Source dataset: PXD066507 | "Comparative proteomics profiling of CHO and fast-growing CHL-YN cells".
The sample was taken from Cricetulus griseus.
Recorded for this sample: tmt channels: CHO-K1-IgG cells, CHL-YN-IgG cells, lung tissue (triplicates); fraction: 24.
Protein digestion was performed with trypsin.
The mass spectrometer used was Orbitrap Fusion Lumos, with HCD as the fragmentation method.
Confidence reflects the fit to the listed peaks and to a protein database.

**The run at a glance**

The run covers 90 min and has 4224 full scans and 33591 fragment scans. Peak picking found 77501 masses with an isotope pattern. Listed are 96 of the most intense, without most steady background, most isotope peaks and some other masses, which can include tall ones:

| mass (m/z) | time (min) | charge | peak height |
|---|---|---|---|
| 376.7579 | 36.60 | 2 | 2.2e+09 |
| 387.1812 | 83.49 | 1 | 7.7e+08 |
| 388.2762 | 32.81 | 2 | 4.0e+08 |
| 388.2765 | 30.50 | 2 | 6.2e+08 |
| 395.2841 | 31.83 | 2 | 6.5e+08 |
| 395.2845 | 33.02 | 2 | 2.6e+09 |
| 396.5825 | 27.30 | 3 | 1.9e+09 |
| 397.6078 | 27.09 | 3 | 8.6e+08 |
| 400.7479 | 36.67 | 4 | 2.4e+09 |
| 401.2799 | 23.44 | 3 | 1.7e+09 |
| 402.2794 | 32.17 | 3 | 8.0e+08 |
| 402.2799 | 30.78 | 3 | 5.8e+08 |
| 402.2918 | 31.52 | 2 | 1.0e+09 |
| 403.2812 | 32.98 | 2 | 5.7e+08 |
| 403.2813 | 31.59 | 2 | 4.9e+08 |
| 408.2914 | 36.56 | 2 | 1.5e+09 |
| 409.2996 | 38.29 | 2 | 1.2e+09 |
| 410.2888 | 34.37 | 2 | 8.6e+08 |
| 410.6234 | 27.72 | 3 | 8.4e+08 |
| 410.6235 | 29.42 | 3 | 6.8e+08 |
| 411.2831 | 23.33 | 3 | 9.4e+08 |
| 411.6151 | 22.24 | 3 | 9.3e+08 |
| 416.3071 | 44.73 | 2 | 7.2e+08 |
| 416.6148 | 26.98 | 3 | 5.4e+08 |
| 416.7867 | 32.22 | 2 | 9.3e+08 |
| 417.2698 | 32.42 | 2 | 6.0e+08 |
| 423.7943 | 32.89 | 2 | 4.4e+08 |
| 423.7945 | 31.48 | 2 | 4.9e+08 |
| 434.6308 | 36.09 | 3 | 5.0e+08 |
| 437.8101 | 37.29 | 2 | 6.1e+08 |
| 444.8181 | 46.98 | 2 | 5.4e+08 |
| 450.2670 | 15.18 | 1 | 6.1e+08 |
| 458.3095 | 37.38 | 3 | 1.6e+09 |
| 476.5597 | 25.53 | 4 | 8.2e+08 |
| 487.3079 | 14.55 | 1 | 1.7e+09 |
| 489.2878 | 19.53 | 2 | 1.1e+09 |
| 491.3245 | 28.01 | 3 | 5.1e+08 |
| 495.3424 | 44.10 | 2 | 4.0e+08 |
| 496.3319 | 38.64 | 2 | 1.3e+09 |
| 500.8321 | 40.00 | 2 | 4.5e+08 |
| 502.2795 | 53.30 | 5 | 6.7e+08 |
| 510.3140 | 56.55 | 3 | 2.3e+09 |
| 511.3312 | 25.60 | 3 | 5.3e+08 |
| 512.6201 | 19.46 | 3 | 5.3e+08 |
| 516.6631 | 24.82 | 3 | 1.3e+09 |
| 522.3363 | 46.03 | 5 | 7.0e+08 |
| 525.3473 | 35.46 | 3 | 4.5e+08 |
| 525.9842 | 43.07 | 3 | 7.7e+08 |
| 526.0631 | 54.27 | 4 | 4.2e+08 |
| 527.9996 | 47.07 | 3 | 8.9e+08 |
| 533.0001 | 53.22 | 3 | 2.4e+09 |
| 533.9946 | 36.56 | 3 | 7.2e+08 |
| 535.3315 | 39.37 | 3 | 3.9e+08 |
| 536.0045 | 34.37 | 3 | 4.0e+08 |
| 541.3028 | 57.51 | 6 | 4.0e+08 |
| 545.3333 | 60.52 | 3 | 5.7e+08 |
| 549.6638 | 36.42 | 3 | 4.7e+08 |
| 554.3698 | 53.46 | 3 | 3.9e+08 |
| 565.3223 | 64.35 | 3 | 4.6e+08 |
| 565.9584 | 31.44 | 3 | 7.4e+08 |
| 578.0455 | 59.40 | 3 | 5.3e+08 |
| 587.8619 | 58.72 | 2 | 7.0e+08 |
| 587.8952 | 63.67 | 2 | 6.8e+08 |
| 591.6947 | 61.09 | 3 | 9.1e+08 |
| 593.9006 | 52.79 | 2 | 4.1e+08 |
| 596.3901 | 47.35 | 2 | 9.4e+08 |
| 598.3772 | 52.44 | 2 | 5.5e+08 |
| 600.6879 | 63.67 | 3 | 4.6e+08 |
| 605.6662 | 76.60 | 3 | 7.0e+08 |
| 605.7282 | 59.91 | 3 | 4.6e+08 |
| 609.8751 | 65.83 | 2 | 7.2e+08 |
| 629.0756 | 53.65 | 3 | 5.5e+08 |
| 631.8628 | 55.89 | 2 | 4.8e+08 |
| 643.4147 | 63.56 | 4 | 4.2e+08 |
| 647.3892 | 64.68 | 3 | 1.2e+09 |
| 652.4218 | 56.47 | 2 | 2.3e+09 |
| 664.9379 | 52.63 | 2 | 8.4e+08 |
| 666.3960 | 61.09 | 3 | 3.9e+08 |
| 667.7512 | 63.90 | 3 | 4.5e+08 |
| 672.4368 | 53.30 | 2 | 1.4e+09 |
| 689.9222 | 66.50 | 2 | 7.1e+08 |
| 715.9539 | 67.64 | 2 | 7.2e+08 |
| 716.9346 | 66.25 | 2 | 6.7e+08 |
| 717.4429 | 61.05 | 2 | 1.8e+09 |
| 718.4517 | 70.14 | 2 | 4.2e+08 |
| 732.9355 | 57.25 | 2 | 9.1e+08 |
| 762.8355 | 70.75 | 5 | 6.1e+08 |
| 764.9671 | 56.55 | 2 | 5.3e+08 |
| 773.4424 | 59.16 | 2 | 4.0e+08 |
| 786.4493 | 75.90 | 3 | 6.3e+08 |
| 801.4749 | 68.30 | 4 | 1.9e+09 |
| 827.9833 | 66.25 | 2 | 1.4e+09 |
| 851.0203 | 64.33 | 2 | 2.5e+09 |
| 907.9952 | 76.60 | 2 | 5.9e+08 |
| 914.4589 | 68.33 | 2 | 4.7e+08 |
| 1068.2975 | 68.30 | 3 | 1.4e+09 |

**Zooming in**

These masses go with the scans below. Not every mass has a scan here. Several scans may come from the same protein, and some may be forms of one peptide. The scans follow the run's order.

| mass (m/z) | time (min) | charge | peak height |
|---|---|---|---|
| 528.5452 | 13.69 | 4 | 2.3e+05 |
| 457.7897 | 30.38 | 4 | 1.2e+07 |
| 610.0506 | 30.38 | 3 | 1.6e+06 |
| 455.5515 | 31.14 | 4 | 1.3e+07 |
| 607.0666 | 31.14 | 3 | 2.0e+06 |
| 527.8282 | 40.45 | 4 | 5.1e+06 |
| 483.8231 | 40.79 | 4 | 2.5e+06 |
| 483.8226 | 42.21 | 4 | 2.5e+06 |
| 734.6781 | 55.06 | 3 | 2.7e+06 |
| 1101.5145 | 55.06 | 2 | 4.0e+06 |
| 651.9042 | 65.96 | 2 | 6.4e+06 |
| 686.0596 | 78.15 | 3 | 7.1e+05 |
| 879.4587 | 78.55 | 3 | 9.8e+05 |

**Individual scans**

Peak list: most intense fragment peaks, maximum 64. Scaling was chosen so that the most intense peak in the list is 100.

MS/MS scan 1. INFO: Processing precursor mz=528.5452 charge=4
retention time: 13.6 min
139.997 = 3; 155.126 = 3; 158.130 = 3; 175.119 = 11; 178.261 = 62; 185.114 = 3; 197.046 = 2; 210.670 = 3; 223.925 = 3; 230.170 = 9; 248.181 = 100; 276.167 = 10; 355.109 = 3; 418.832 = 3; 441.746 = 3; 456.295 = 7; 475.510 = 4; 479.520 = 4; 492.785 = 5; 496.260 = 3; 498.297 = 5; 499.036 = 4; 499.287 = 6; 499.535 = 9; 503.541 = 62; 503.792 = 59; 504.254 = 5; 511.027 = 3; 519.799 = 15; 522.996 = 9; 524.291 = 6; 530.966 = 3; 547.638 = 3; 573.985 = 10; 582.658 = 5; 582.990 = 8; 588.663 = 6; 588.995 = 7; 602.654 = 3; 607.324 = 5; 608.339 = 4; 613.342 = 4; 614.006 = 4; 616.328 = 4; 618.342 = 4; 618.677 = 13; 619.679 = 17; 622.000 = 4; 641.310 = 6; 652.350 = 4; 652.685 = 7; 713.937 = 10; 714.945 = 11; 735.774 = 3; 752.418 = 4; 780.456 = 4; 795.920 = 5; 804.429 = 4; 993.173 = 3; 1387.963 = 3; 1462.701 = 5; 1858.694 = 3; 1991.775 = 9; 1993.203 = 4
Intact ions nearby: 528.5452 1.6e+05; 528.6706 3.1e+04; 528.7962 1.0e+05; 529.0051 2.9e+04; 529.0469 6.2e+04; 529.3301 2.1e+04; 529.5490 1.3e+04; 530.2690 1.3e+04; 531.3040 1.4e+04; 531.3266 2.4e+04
Fragment ions: none
Best hit: unknown

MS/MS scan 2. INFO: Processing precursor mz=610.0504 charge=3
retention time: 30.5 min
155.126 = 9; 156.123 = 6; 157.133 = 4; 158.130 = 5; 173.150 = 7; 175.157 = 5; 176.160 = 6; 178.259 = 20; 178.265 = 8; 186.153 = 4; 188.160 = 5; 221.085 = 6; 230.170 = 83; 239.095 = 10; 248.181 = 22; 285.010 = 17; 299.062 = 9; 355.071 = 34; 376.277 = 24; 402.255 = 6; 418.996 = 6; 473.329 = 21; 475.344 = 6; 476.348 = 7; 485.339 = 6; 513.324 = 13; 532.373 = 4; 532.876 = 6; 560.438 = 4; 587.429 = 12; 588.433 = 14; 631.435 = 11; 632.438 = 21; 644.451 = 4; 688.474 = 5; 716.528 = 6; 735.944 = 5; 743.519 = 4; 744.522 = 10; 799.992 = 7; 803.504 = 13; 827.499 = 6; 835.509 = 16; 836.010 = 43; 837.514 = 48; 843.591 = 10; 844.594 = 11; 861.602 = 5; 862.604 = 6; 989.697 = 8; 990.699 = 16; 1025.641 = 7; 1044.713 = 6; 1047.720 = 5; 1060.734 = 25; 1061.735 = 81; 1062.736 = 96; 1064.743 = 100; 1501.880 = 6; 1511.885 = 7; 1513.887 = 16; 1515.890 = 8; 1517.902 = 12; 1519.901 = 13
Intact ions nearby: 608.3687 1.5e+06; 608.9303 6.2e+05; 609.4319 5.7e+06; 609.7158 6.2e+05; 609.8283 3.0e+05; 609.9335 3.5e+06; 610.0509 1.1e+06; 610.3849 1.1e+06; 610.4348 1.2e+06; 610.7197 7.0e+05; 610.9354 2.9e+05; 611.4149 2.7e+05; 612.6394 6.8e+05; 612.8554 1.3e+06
Fragment ions: intact tag (230.170) | y1 (376.277) | b3^2 (402.255) | y4^2 (513.324) | b2 (688.474) | b3 (803.504) | y4 (1025.641)
Best hit: [+229.1629]-TK[+229.1629]DK[+229.1629]YEK[+229.1629] 70%
Protein: Protein kinase C and casein kinase substrate in neurons 2 (Pacsin2, A0A8C2MPA4), if the peptide is right

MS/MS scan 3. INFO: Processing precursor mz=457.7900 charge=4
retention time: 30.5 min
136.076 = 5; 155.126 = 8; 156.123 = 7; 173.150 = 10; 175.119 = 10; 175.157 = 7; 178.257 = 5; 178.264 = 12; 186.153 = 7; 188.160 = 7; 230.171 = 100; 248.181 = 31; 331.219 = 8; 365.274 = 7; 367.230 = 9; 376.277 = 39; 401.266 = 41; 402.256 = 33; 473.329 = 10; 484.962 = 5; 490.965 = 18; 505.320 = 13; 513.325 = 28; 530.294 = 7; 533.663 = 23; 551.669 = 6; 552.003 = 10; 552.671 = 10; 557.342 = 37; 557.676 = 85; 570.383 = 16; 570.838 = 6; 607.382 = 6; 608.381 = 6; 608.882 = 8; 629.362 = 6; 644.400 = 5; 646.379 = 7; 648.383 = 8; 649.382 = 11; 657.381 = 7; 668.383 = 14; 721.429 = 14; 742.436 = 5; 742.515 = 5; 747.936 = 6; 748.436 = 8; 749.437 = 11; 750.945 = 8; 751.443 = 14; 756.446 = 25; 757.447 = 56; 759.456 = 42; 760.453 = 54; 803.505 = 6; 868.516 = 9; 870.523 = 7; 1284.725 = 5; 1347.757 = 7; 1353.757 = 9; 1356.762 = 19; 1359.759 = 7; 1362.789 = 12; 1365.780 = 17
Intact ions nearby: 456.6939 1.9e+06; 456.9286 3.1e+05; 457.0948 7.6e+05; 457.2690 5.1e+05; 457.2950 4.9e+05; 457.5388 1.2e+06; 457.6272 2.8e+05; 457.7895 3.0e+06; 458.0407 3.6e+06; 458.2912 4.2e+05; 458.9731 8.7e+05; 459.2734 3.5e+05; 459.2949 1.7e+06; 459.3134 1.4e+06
Fragment ions: immonium Y (136.076) | intact tag (230.171) | b1 (331.219) | y1 (376.277) | b3^2 (402.256) | b6^3 (484.962) | y2 (505.320) | y4^2 (513.325) | y5^2 (570.838) | y3 (668.383) | b3 (803.505)
Best hit: [+229.1629]-TK[+229.1629]DK[+229.1629]YEK[+229.1629] 99%
Protein: Protein kinase C and casein kinase substrate in neurons 2 (Pacsin2, A0A8C2MPA4)

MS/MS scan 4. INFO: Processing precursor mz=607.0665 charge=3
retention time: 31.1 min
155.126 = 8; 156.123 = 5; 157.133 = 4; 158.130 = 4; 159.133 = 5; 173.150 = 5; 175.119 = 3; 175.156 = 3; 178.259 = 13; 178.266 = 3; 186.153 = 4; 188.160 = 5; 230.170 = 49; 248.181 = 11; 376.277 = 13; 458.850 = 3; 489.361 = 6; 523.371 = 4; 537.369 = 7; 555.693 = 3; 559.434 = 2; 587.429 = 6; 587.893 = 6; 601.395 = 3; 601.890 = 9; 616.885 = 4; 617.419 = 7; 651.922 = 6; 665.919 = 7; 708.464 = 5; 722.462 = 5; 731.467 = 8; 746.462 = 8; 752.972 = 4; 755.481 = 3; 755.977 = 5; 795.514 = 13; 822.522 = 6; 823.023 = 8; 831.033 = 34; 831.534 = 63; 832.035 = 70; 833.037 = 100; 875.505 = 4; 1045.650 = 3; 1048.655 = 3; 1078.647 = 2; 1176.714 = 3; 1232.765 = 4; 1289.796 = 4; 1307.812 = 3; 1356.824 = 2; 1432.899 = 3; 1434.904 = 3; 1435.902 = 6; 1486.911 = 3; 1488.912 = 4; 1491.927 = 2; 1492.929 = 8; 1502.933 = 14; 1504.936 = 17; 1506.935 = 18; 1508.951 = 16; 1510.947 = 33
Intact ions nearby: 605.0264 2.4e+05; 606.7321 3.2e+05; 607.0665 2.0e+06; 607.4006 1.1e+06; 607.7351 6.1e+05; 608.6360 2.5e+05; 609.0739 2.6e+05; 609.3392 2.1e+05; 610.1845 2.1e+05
Fragment ions: intact tag (230.170) | y1 (376.277) | y2 (489.361) | b3^2 (537.369) | a1 (559.434) | b1 (587.429) | parent-17^3 (601.395) | b4^2 (601.890) | y6^2 (616.885) | y3 (617.419) | b5^2 (665.919) | b6^2 (722.462) | y4 (746.462) | y5 (875.505) | y6 (1232.765)
Best hit: [+229.1629]-K[+229.1629]K[+229.1629]EEQLK[+229.1629] 90%
Protein: Splicing factor 3B subunit 6 (Sf3b6, G3GZP1)

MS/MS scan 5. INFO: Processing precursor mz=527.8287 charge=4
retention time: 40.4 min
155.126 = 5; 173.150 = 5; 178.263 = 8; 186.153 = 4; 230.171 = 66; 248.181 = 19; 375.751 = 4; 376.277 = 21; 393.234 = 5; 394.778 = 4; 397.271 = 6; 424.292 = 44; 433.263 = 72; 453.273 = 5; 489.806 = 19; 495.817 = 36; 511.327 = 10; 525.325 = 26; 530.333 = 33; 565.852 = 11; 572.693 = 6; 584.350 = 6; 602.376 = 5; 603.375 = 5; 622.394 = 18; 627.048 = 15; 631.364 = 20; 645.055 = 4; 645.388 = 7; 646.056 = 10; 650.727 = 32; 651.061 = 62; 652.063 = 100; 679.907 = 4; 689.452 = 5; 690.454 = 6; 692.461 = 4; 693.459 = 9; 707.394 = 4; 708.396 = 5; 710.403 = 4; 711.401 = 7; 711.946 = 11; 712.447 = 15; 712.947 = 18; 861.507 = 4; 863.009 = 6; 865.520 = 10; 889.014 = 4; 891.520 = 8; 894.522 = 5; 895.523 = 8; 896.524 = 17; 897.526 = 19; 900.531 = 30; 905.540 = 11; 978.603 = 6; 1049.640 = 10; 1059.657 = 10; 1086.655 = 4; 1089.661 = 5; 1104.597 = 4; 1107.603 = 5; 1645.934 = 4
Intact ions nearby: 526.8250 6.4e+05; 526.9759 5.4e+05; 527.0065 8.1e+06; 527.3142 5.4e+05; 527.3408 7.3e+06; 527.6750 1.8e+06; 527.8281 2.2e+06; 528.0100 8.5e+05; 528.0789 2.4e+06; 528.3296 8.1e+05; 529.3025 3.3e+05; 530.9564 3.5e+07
Fragment ions: intact tag (230.171) | b2^2 (375.751) | y1 (376.277) | b1 (393.234) | y3^2 (424.292) | b3^2 (433.263) | b4^2 (489.806) | b5^2 (525.325) | y5^2 (530.333) | y6^2 (565.852) | y9^3 (572.693) | y7^2 (622.394) | b7^2 (631.364) | y8^2 (679.907) | b3 (865.520) | b4 (978.603) | b5 (1049.640) | y5 (1059.657)
Best hit: [+229.1629]-YK[+229.1629]DLAPDNK[+229.1629]K[+229.1629] 99%
Protein: RNA transcription, translation and transport factor protein (Rtraf, A0A061IJD8)

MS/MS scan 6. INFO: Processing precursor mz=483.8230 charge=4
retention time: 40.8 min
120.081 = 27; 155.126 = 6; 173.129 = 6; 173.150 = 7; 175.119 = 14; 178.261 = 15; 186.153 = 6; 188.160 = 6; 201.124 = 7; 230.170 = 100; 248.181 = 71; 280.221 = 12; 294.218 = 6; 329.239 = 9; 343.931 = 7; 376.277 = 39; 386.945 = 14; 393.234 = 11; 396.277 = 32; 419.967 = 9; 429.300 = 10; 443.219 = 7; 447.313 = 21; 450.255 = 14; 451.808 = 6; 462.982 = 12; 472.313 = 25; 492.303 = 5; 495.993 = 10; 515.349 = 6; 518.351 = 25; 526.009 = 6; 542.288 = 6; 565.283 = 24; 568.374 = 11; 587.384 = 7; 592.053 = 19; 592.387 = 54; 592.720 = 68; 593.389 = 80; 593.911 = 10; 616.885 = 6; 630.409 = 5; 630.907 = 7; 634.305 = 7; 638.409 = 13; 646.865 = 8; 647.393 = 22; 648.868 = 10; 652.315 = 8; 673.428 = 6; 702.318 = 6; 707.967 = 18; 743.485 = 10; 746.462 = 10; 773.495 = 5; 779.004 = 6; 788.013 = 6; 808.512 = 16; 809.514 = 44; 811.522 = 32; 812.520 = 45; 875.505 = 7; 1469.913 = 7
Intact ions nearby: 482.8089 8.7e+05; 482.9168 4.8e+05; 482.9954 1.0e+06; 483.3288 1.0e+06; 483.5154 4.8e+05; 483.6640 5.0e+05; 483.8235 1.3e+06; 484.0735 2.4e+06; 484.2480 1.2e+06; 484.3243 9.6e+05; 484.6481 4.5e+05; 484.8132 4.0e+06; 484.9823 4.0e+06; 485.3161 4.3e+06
Fragment ions: intact tag (230.170) | b1^2 (294.218) | y1 (376.277) | b4^3 (396.277) | b5^3 (429.300) | y2 (447.313) | b6^3 (472.313) | b7^3 (495.993) | y3 (518.351) | b4^2 (593.911) | y7^2 (616.885) | y4 (647.393) | y8^2 (673.428) | b6^2 (707.967) | b7^2 (743.485) | y5 (746.462) | b8^2 (779.004) | y6 (875.505)
Best hit: [+229.1629]-K[+229.1629]LK[+229.1629]EVEAAK[+229.1629] 99%
Protein: Protein kinase C and casein kinase substrate in neurons 2 (Pacsin2, A0A8C2MPA4)

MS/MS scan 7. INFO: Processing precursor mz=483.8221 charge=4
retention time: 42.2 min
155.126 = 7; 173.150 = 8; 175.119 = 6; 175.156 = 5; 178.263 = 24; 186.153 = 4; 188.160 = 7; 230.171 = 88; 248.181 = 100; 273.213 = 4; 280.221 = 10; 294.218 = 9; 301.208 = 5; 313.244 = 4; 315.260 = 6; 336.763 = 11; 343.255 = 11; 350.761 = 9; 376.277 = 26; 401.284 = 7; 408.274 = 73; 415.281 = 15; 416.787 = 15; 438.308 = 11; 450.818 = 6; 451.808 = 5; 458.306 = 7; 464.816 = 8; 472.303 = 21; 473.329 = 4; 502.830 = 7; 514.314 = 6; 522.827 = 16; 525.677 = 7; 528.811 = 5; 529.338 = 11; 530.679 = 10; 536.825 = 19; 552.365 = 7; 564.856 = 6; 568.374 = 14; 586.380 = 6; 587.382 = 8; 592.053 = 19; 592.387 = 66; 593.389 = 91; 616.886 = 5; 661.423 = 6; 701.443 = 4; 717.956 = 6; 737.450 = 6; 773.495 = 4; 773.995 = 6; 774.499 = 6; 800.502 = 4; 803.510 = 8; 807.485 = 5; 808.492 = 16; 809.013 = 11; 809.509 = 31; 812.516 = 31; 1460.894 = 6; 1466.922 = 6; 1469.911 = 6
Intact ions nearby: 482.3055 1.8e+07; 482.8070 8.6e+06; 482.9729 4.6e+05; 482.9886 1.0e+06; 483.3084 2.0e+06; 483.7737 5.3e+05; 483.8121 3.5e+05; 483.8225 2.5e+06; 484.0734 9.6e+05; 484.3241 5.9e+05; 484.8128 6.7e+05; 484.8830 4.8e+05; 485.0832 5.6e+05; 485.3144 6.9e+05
Fragment ions: intact tag (230.171) | a1 (315.260) | b1 (343.255) | b2^2 (350.761) | y1 (376.277) | b3^2 (415.281) | y4^2 (438.308) | b4^2 (464.816) | y5^2 (502.830) | b5^2 (529.338) | y8^3 (530.679) | y6^2 (552.365) | b6^2 (564.856) | y7^2 (616.886)
Best hit: [+229.1629]-LK[+229.1629]EVEAAK[+229.1629]K[+229.1629] 99%
Protein: Protein kinase C and casein kinase substrate in neurons 2 (Pacsin2, A0A8C2MPA4)

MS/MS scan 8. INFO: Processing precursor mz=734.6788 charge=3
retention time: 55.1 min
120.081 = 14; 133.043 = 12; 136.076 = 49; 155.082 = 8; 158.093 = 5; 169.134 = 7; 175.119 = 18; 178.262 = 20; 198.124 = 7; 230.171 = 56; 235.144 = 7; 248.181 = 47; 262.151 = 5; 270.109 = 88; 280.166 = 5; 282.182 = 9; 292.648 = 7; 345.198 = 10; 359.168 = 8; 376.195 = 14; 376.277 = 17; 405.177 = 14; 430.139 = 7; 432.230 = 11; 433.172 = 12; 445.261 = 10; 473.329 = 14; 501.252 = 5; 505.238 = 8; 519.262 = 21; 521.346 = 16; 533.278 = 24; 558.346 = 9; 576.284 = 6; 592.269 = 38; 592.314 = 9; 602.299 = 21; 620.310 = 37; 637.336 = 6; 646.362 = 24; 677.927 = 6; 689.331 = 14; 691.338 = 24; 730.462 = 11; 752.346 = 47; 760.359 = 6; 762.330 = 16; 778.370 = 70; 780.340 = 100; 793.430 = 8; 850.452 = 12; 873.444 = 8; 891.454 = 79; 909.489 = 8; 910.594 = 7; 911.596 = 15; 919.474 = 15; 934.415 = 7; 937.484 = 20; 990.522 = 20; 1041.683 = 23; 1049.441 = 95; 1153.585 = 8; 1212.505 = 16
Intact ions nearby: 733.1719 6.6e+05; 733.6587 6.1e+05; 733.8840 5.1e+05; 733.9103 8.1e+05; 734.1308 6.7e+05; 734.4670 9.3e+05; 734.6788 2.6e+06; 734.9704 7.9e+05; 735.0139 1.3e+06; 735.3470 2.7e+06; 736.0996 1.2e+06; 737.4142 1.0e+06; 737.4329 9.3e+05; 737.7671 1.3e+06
Fragment ions: immonium C(cam) (133.043) | immonium Y (136.076) | internal-PG (155.082) | y1-17 (158.093) | y1 (175.119) | intact tag (230.171) | y2 (262.151) | internal-PGD (270.109) | b1 (345.198) | y3-17 (359.168) | y3 (376.195) | internal-C[+57.0215]PGD (430.139) | b2 (432.230) | internal-PGDY (433.172) | b3-18 (501.252) | y4 (505.238) | b3 (519.262) | y5 (592.269) | a4 (592.314) | b4-18 (602.299) | b4 (620.310) | y6 (691.338) | a5 (752.346) | y7-18 (760.359) | b5-18 (762.330) | y7 (778.370) | b5 (780.340) | y8-18 (873.444) | y8 (891.454) | b7 (934.415) | y9 (990.522) | b8 (1049.441) | y10 (1153.585) | b9 (1212.505)
Best hit: [+229.1629]-DSSTC[+57.0215]PGDYVLSVSENSR 99%
Protein: Crk-like protein (Crkl, G3HFZ9)
Probably mixed in: [+229.1629]-TSDIFGSPVTATAPLAHPNK[+229.1629]PK[+229.1629]/4 at m/z 734.93, with y1 (376.277) | y2 (473.329) | b3 (533.278) | b4 (646.362) | b5 (793.430) | b6 (850.452) | b7 (937.484) | y5 (1041.683)

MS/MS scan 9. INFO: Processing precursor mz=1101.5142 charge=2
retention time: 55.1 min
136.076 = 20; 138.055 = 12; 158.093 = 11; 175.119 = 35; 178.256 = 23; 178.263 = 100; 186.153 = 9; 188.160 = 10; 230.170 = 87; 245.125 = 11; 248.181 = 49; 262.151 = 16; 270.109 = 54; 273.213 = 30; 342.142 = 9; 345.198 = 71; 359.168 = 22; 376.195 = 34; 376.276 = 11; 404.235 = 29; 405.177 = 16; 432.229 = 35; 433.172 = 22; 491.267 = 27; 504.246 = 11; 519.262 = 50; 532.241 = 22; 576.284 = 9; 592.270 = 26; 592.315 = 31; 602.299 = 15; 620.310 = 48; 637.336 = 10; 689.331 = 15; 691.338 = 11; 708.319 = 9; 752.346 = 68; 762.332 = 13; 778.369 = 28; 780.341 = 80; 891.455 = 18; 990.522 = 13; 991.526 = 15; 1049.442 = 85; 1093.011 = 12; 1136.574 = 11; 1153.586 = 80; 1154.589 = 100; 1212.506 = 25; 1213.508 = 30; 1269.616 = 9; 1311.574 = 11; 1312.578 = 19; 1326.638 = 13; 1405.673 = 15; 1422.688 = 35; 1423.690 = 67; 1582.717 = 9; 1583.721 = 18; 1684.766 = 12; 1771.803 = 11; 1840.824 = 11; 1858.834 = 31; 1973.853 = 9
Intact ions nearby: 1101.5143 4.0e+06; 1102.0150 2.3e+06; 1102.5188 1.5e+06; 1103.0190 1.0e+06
The same neutral mass as scan 8, in a different charge state and at about the same time. Recurring here: that scan's y2, y3, y5, y6, y7, y8, y9 and y10.
Fragment ions: immonium Y (136.076) | y1-17 (158.093) | y1 (175.119) | intact tag (230.170) | y2-17 (245.125) | y2 (262.151) | internal-PGD (270.109) | b1 (345.198) | y3-17 (359.168) | y3 (376.195) | a2 (404.235) | b2 (432.229) | internal-PGDY (433.172) | a3 (491.267) | b3 (519.262) | internal-PGDYV (532.241) | y5 (592.270) | a4 (592.315) | b4-18 (602.299) | b4 (620.310) | y6 (691.338) | a5 (752.346) | b5-18 (762.332) | y7 (778.369) | b5 (780.341) | y8 (891.455) | y9 (990.522) | y9 iso1 (991.526) | b8 (1049.442) | y10 (1153.586) | y10 iso1 (1154.589) | b9 (1212.506) | b9 iso1 (1213.508) | b10 (1311.574) | y13-17 (1405.673) | y13 (1422.688) | y14 (1582.717) | y14 iso1 (1583.721)
Best hit: [+229.1629]-DSSTC[+57.0215]PGDYVLSVSENSR 99%
Protein: Crk-like protein (Crkl, G3HFZ9)

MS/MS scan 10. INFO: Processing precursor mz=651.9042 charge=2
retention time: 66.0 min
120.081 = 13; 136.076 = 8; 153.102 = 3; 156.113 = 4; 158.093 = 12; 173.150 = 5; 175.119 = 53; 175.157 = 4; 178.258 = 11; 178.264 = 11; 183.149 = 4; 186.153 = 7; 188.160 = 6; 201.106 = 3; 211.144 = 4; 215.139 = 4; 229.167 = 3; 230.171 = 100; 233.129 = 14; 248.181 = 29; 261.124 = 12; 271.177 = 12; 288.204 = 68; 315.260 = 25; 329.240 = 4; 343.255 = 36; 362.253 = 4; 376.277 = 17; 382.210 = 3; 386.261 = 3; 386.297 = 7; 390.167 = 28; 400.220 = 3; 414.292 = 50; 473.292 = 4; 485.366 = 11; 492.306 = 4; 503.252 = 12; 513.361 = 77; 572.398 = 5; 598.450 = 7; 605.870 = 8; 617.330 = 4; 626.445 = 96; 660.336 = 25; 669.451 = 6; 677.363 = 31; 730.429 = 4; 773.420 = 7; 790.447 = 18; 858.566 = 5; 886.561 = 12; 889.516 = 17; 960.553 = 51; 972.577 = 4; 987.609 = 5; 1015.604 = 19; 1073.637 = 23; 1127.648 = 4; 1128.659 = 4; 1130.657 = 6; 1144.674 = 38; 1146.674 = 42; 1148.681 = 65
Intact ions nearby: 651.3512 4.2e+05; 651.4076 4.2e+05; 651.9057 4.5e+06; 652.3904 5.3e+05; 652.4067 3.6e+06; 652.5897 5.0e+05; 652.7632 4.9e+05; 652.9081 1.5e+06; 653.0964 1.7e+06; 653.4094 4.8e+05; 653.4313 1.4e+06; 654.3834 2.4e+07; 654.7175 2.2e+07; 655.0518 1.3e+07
Fragment ions: immonium Y (136.076) | y1-17 (158.093) | y1 (175.119) | internal-LP-28 (183.149) | internal-LP (211.144) | intact tag (230.171) | internal-PY-28 (233.129) | internal-PY (261.124) | y2-17 (271.177) | y2 (288.204) | a1 (315.260) | b1 (343.255) | a2 (386.297) | internal-PYE (390.167) | y3-17 (400.220) | b2 (414.292) | a3 (485.366) | internal-LPYE (503.252) | b3 (513.361) | a4 (598.450) | b4 (626.445) | y5-17 (660.336) | y5 (677.363) | y6-17 (773.420) | y6 (790.447) | a6 (858.566) | b6 (886.561) | y7 (889.516) | y8 (960.553) | a7 (987.609) | b7 (1015.604)
Best hit: [+229.1629]-LAVLPYELR 99%
Protein: RNA-binding protein NOB1 (A0A8C2LNC0)

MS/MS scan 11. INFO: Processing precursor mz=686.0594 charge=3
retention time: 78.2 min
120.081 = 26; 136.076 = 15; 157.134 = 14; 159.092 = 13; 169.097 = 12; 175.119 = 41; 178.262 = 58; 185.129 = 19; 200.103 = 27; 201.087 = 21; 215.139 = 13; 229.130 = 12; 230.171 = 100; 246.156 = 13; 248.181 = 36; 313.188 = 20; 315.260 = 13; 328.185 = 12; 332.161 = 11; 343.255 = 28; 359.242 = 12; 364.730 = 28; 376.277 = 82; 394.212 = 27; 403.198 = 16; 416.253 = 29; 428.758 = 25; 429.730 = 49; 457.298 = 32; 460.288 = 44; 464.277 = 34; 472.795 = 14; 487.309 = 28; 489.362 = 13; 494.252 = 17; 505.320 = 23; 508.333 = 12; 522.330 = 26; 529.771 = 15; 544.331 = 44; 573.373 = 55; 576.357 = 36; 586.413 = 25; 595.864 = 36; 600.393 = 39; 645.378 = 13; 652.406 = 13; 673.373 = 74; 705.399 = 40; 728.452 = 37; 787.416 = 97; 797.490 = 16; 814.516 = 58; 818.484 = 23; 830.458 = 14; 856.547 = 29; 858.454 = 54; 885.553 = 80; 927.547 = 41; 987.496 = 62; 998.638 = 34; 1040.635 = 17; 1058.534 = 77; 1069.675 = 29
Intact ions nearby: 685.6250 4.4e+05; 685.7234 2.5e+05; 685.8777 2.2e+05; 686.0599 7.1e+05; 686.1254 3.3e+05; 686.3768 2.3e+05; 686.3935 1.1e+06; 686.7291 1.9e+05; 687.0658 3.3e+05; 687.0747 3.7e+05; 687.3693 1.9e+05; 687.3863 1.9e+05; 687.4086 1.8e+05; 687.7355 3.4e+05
Fragment ions: internal-AL-28 (157.134) | y1 (175.119) | internal-AL (185.129) | internal-AQ (200.103) | internal-AE (201.087) | internal-LT (215.139) | y2-17 (229.130) | intact tag (230.171) | y2 (246.156) | internal-LAQ (313.188) | a1 (315.260) | b1 (343.255) | y3 (359.242) | b2 (457.298) | y4 (460.288) | b3 (544.331) | y5 (573.373) | a4 (645.378) | b4 (673.373) | b5 (787.416) | y7-17 (797.490) | y7 (814.516) | a6 (830.458) | b6 (858.454) | y8 (885.553) | b7 (987.496) | y9 (998.638) | b8 (1058.534) | y10 (1069.675)
Best hit: [+229.1629]-INSENAEALAQLLTLAR 99%
Protein: E3 ubiquitin-protein ligase (A0A8C2QLL3)

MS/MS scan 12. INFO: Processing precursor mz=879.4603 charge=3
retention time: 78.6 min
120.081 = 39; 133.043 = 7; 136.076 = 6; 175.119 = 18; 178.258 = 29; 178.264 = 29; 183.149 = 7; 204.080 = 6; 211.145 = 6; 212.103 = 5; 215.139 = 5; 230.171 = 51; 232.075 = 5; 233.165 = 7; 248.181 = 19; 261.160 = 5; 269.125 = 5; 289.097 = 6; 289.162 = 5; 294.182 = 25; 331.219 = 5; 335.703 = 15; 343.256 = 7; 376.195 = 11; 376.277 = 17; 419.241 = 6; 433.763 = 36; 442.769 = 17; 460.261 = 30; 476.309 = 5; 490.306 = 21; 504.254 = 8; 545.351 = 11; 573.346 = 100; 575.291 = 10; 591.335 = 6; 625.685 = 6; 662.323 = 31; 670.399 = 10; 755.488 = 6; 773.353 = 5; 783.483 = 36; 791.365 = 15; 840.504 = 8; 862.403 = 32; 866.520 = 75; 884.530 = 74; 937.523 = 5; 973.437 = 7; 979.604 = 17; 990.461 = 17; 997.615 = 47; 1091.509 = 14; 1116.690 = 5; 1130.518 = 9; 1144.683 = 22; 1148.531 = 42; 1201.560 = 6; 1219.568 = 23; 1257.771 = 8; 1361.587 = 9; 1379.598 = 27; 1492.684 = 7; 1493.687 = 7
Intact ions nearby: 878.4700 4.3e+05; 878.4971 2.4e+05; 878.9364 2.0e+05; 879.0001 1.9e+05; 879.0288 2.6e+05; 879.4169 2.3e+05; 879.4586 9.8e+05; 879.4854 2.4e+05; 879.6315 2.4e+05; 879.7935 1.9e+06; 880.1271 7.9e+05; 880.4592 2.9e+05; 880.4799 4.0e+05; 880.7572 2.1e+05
Fragment ions: immonium F (120.081) | immonium C(cam) (133.043) | y1 (175.119) | internal-LP-28 (183.149) | internal-C[+57.0215]A-28 (204.080) | internal-LP (211.145) | internal-LT (215.139) | intact tag (230.171) | internal-C[+57.0215]A (232.075) | internal-LF-28 (233.165) | internal-LF (261.160) | internal-C[+57.0215]AG (289.097) | y2 (289.162) | b1 (331.219) | y3 (376.195) | b2 (460.261) | y4 (504.254) | a3 (545.351) | b3 (573.346) | y5 (575.291) | y6 (662.323) | b4 (670.399) | a5 (755.488) | y7-18 (773.353) | b5 (783.483) | y7 (791.365) | y8 (862.403) | b6-18 (866.520) | b6 (884.530) | y9-17 (973.437) | b7-18 (979.604) | y9 (990.461) | b7 (997.615) | y10 (1091.509) | a8 (1116.690) | y11-18 (1130.518) | b8 (1144.683) | y11 (1148.531) | y12-18 (1201.560) | y12 (1219.568) | b9 (1257.771) | y13-18 (1361.587) | y13 (1379.598) | y14 (1492.684) | y14 iso1 (1493.687)
Best hit: [+229.1629]-TELPLTLFLC[+57.0215]AGTQAESAQSNR 99%
Protein: Glutamate-rich WD repeat-containing protein 1 (Grwd1, A0A3L7HI24)

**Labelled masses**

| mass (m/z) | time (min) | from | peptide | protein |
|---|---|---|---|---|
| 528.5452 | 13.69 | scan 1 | not assigned | - |
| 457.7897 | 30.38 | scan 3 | [+229.1629]-TK[+229.1629]DK[+229.1629]YEK[+229.1629] | Pacsin2 |
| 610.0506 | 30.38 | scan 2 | [+229.1629]-TK[+229.1629]DK[+229.1629]YEK[+229.1629] (uncertain) | Pacsin2, if the peptide is right |
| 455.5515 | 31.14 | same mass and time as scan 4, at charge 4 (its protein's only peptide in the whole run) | [+229.1629]-K[+229.1629]K[+229.1629]EEQLK[+229.1629] | Sf3b6 (rests on one peptide) |
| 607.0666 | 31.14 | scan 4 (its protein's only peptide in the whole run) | [+229.1629]-K[+229.1629]K[+229.1629]EEQLK[+229.1629] | Sf3b6 (rests on one peptide) |
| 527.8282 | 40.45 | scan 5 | [+229.1629]-YK[+229.1629]DLAPDNK[+229.1629]K[+229.1629] | Rtraf |
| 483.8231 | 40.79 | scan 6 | [+229.1629]-K[+229.1629]LK[+229.1629]EVEAAK[+229.1629] | Pacsin2 |
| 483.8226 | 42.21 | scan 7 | [+229.1629]-LK[+229.1629]EVEAAK[+229.1629]K[+229.1629] | Pacsin2 |
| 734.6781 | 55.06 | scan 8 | [+229.1629]-DSSTC[+57.0215]PGDYVLSVSENSR | Crkl |
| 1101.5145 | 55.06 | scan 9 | [+229.1629]-DSSTC[+57.0215]PGDYVLSVSENSR | Crkl |
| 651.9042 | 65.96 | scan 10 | [+229.1629]-LAVLPYELR | RNA-binding protein NOB1 (A0A8C2LNC0) |
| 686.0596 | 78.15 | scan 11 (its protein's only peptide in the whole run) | [+229.1629]-INSENAEALAQLLTLAR | E3 ubiquitin-protein ligase (A0A8C2QLL3) (rests on one peptide) |
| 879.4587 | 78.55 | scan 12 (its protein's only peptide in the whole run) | [+229.1629]-TELPLTLFLC[+57.0215]AGTQAESAQSNR | Grwd1 (rests on one peptide) |

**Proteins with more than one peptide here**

- Scans 3, 6 and 7: 3 peptides of Protein kinase C and casein kinase substrate in neurons 2 (Pacsin2, A0A8C2MPA4). These scans cover residues 148-157 and 204-210 of its 485 residues. Scan 2 may belong here too.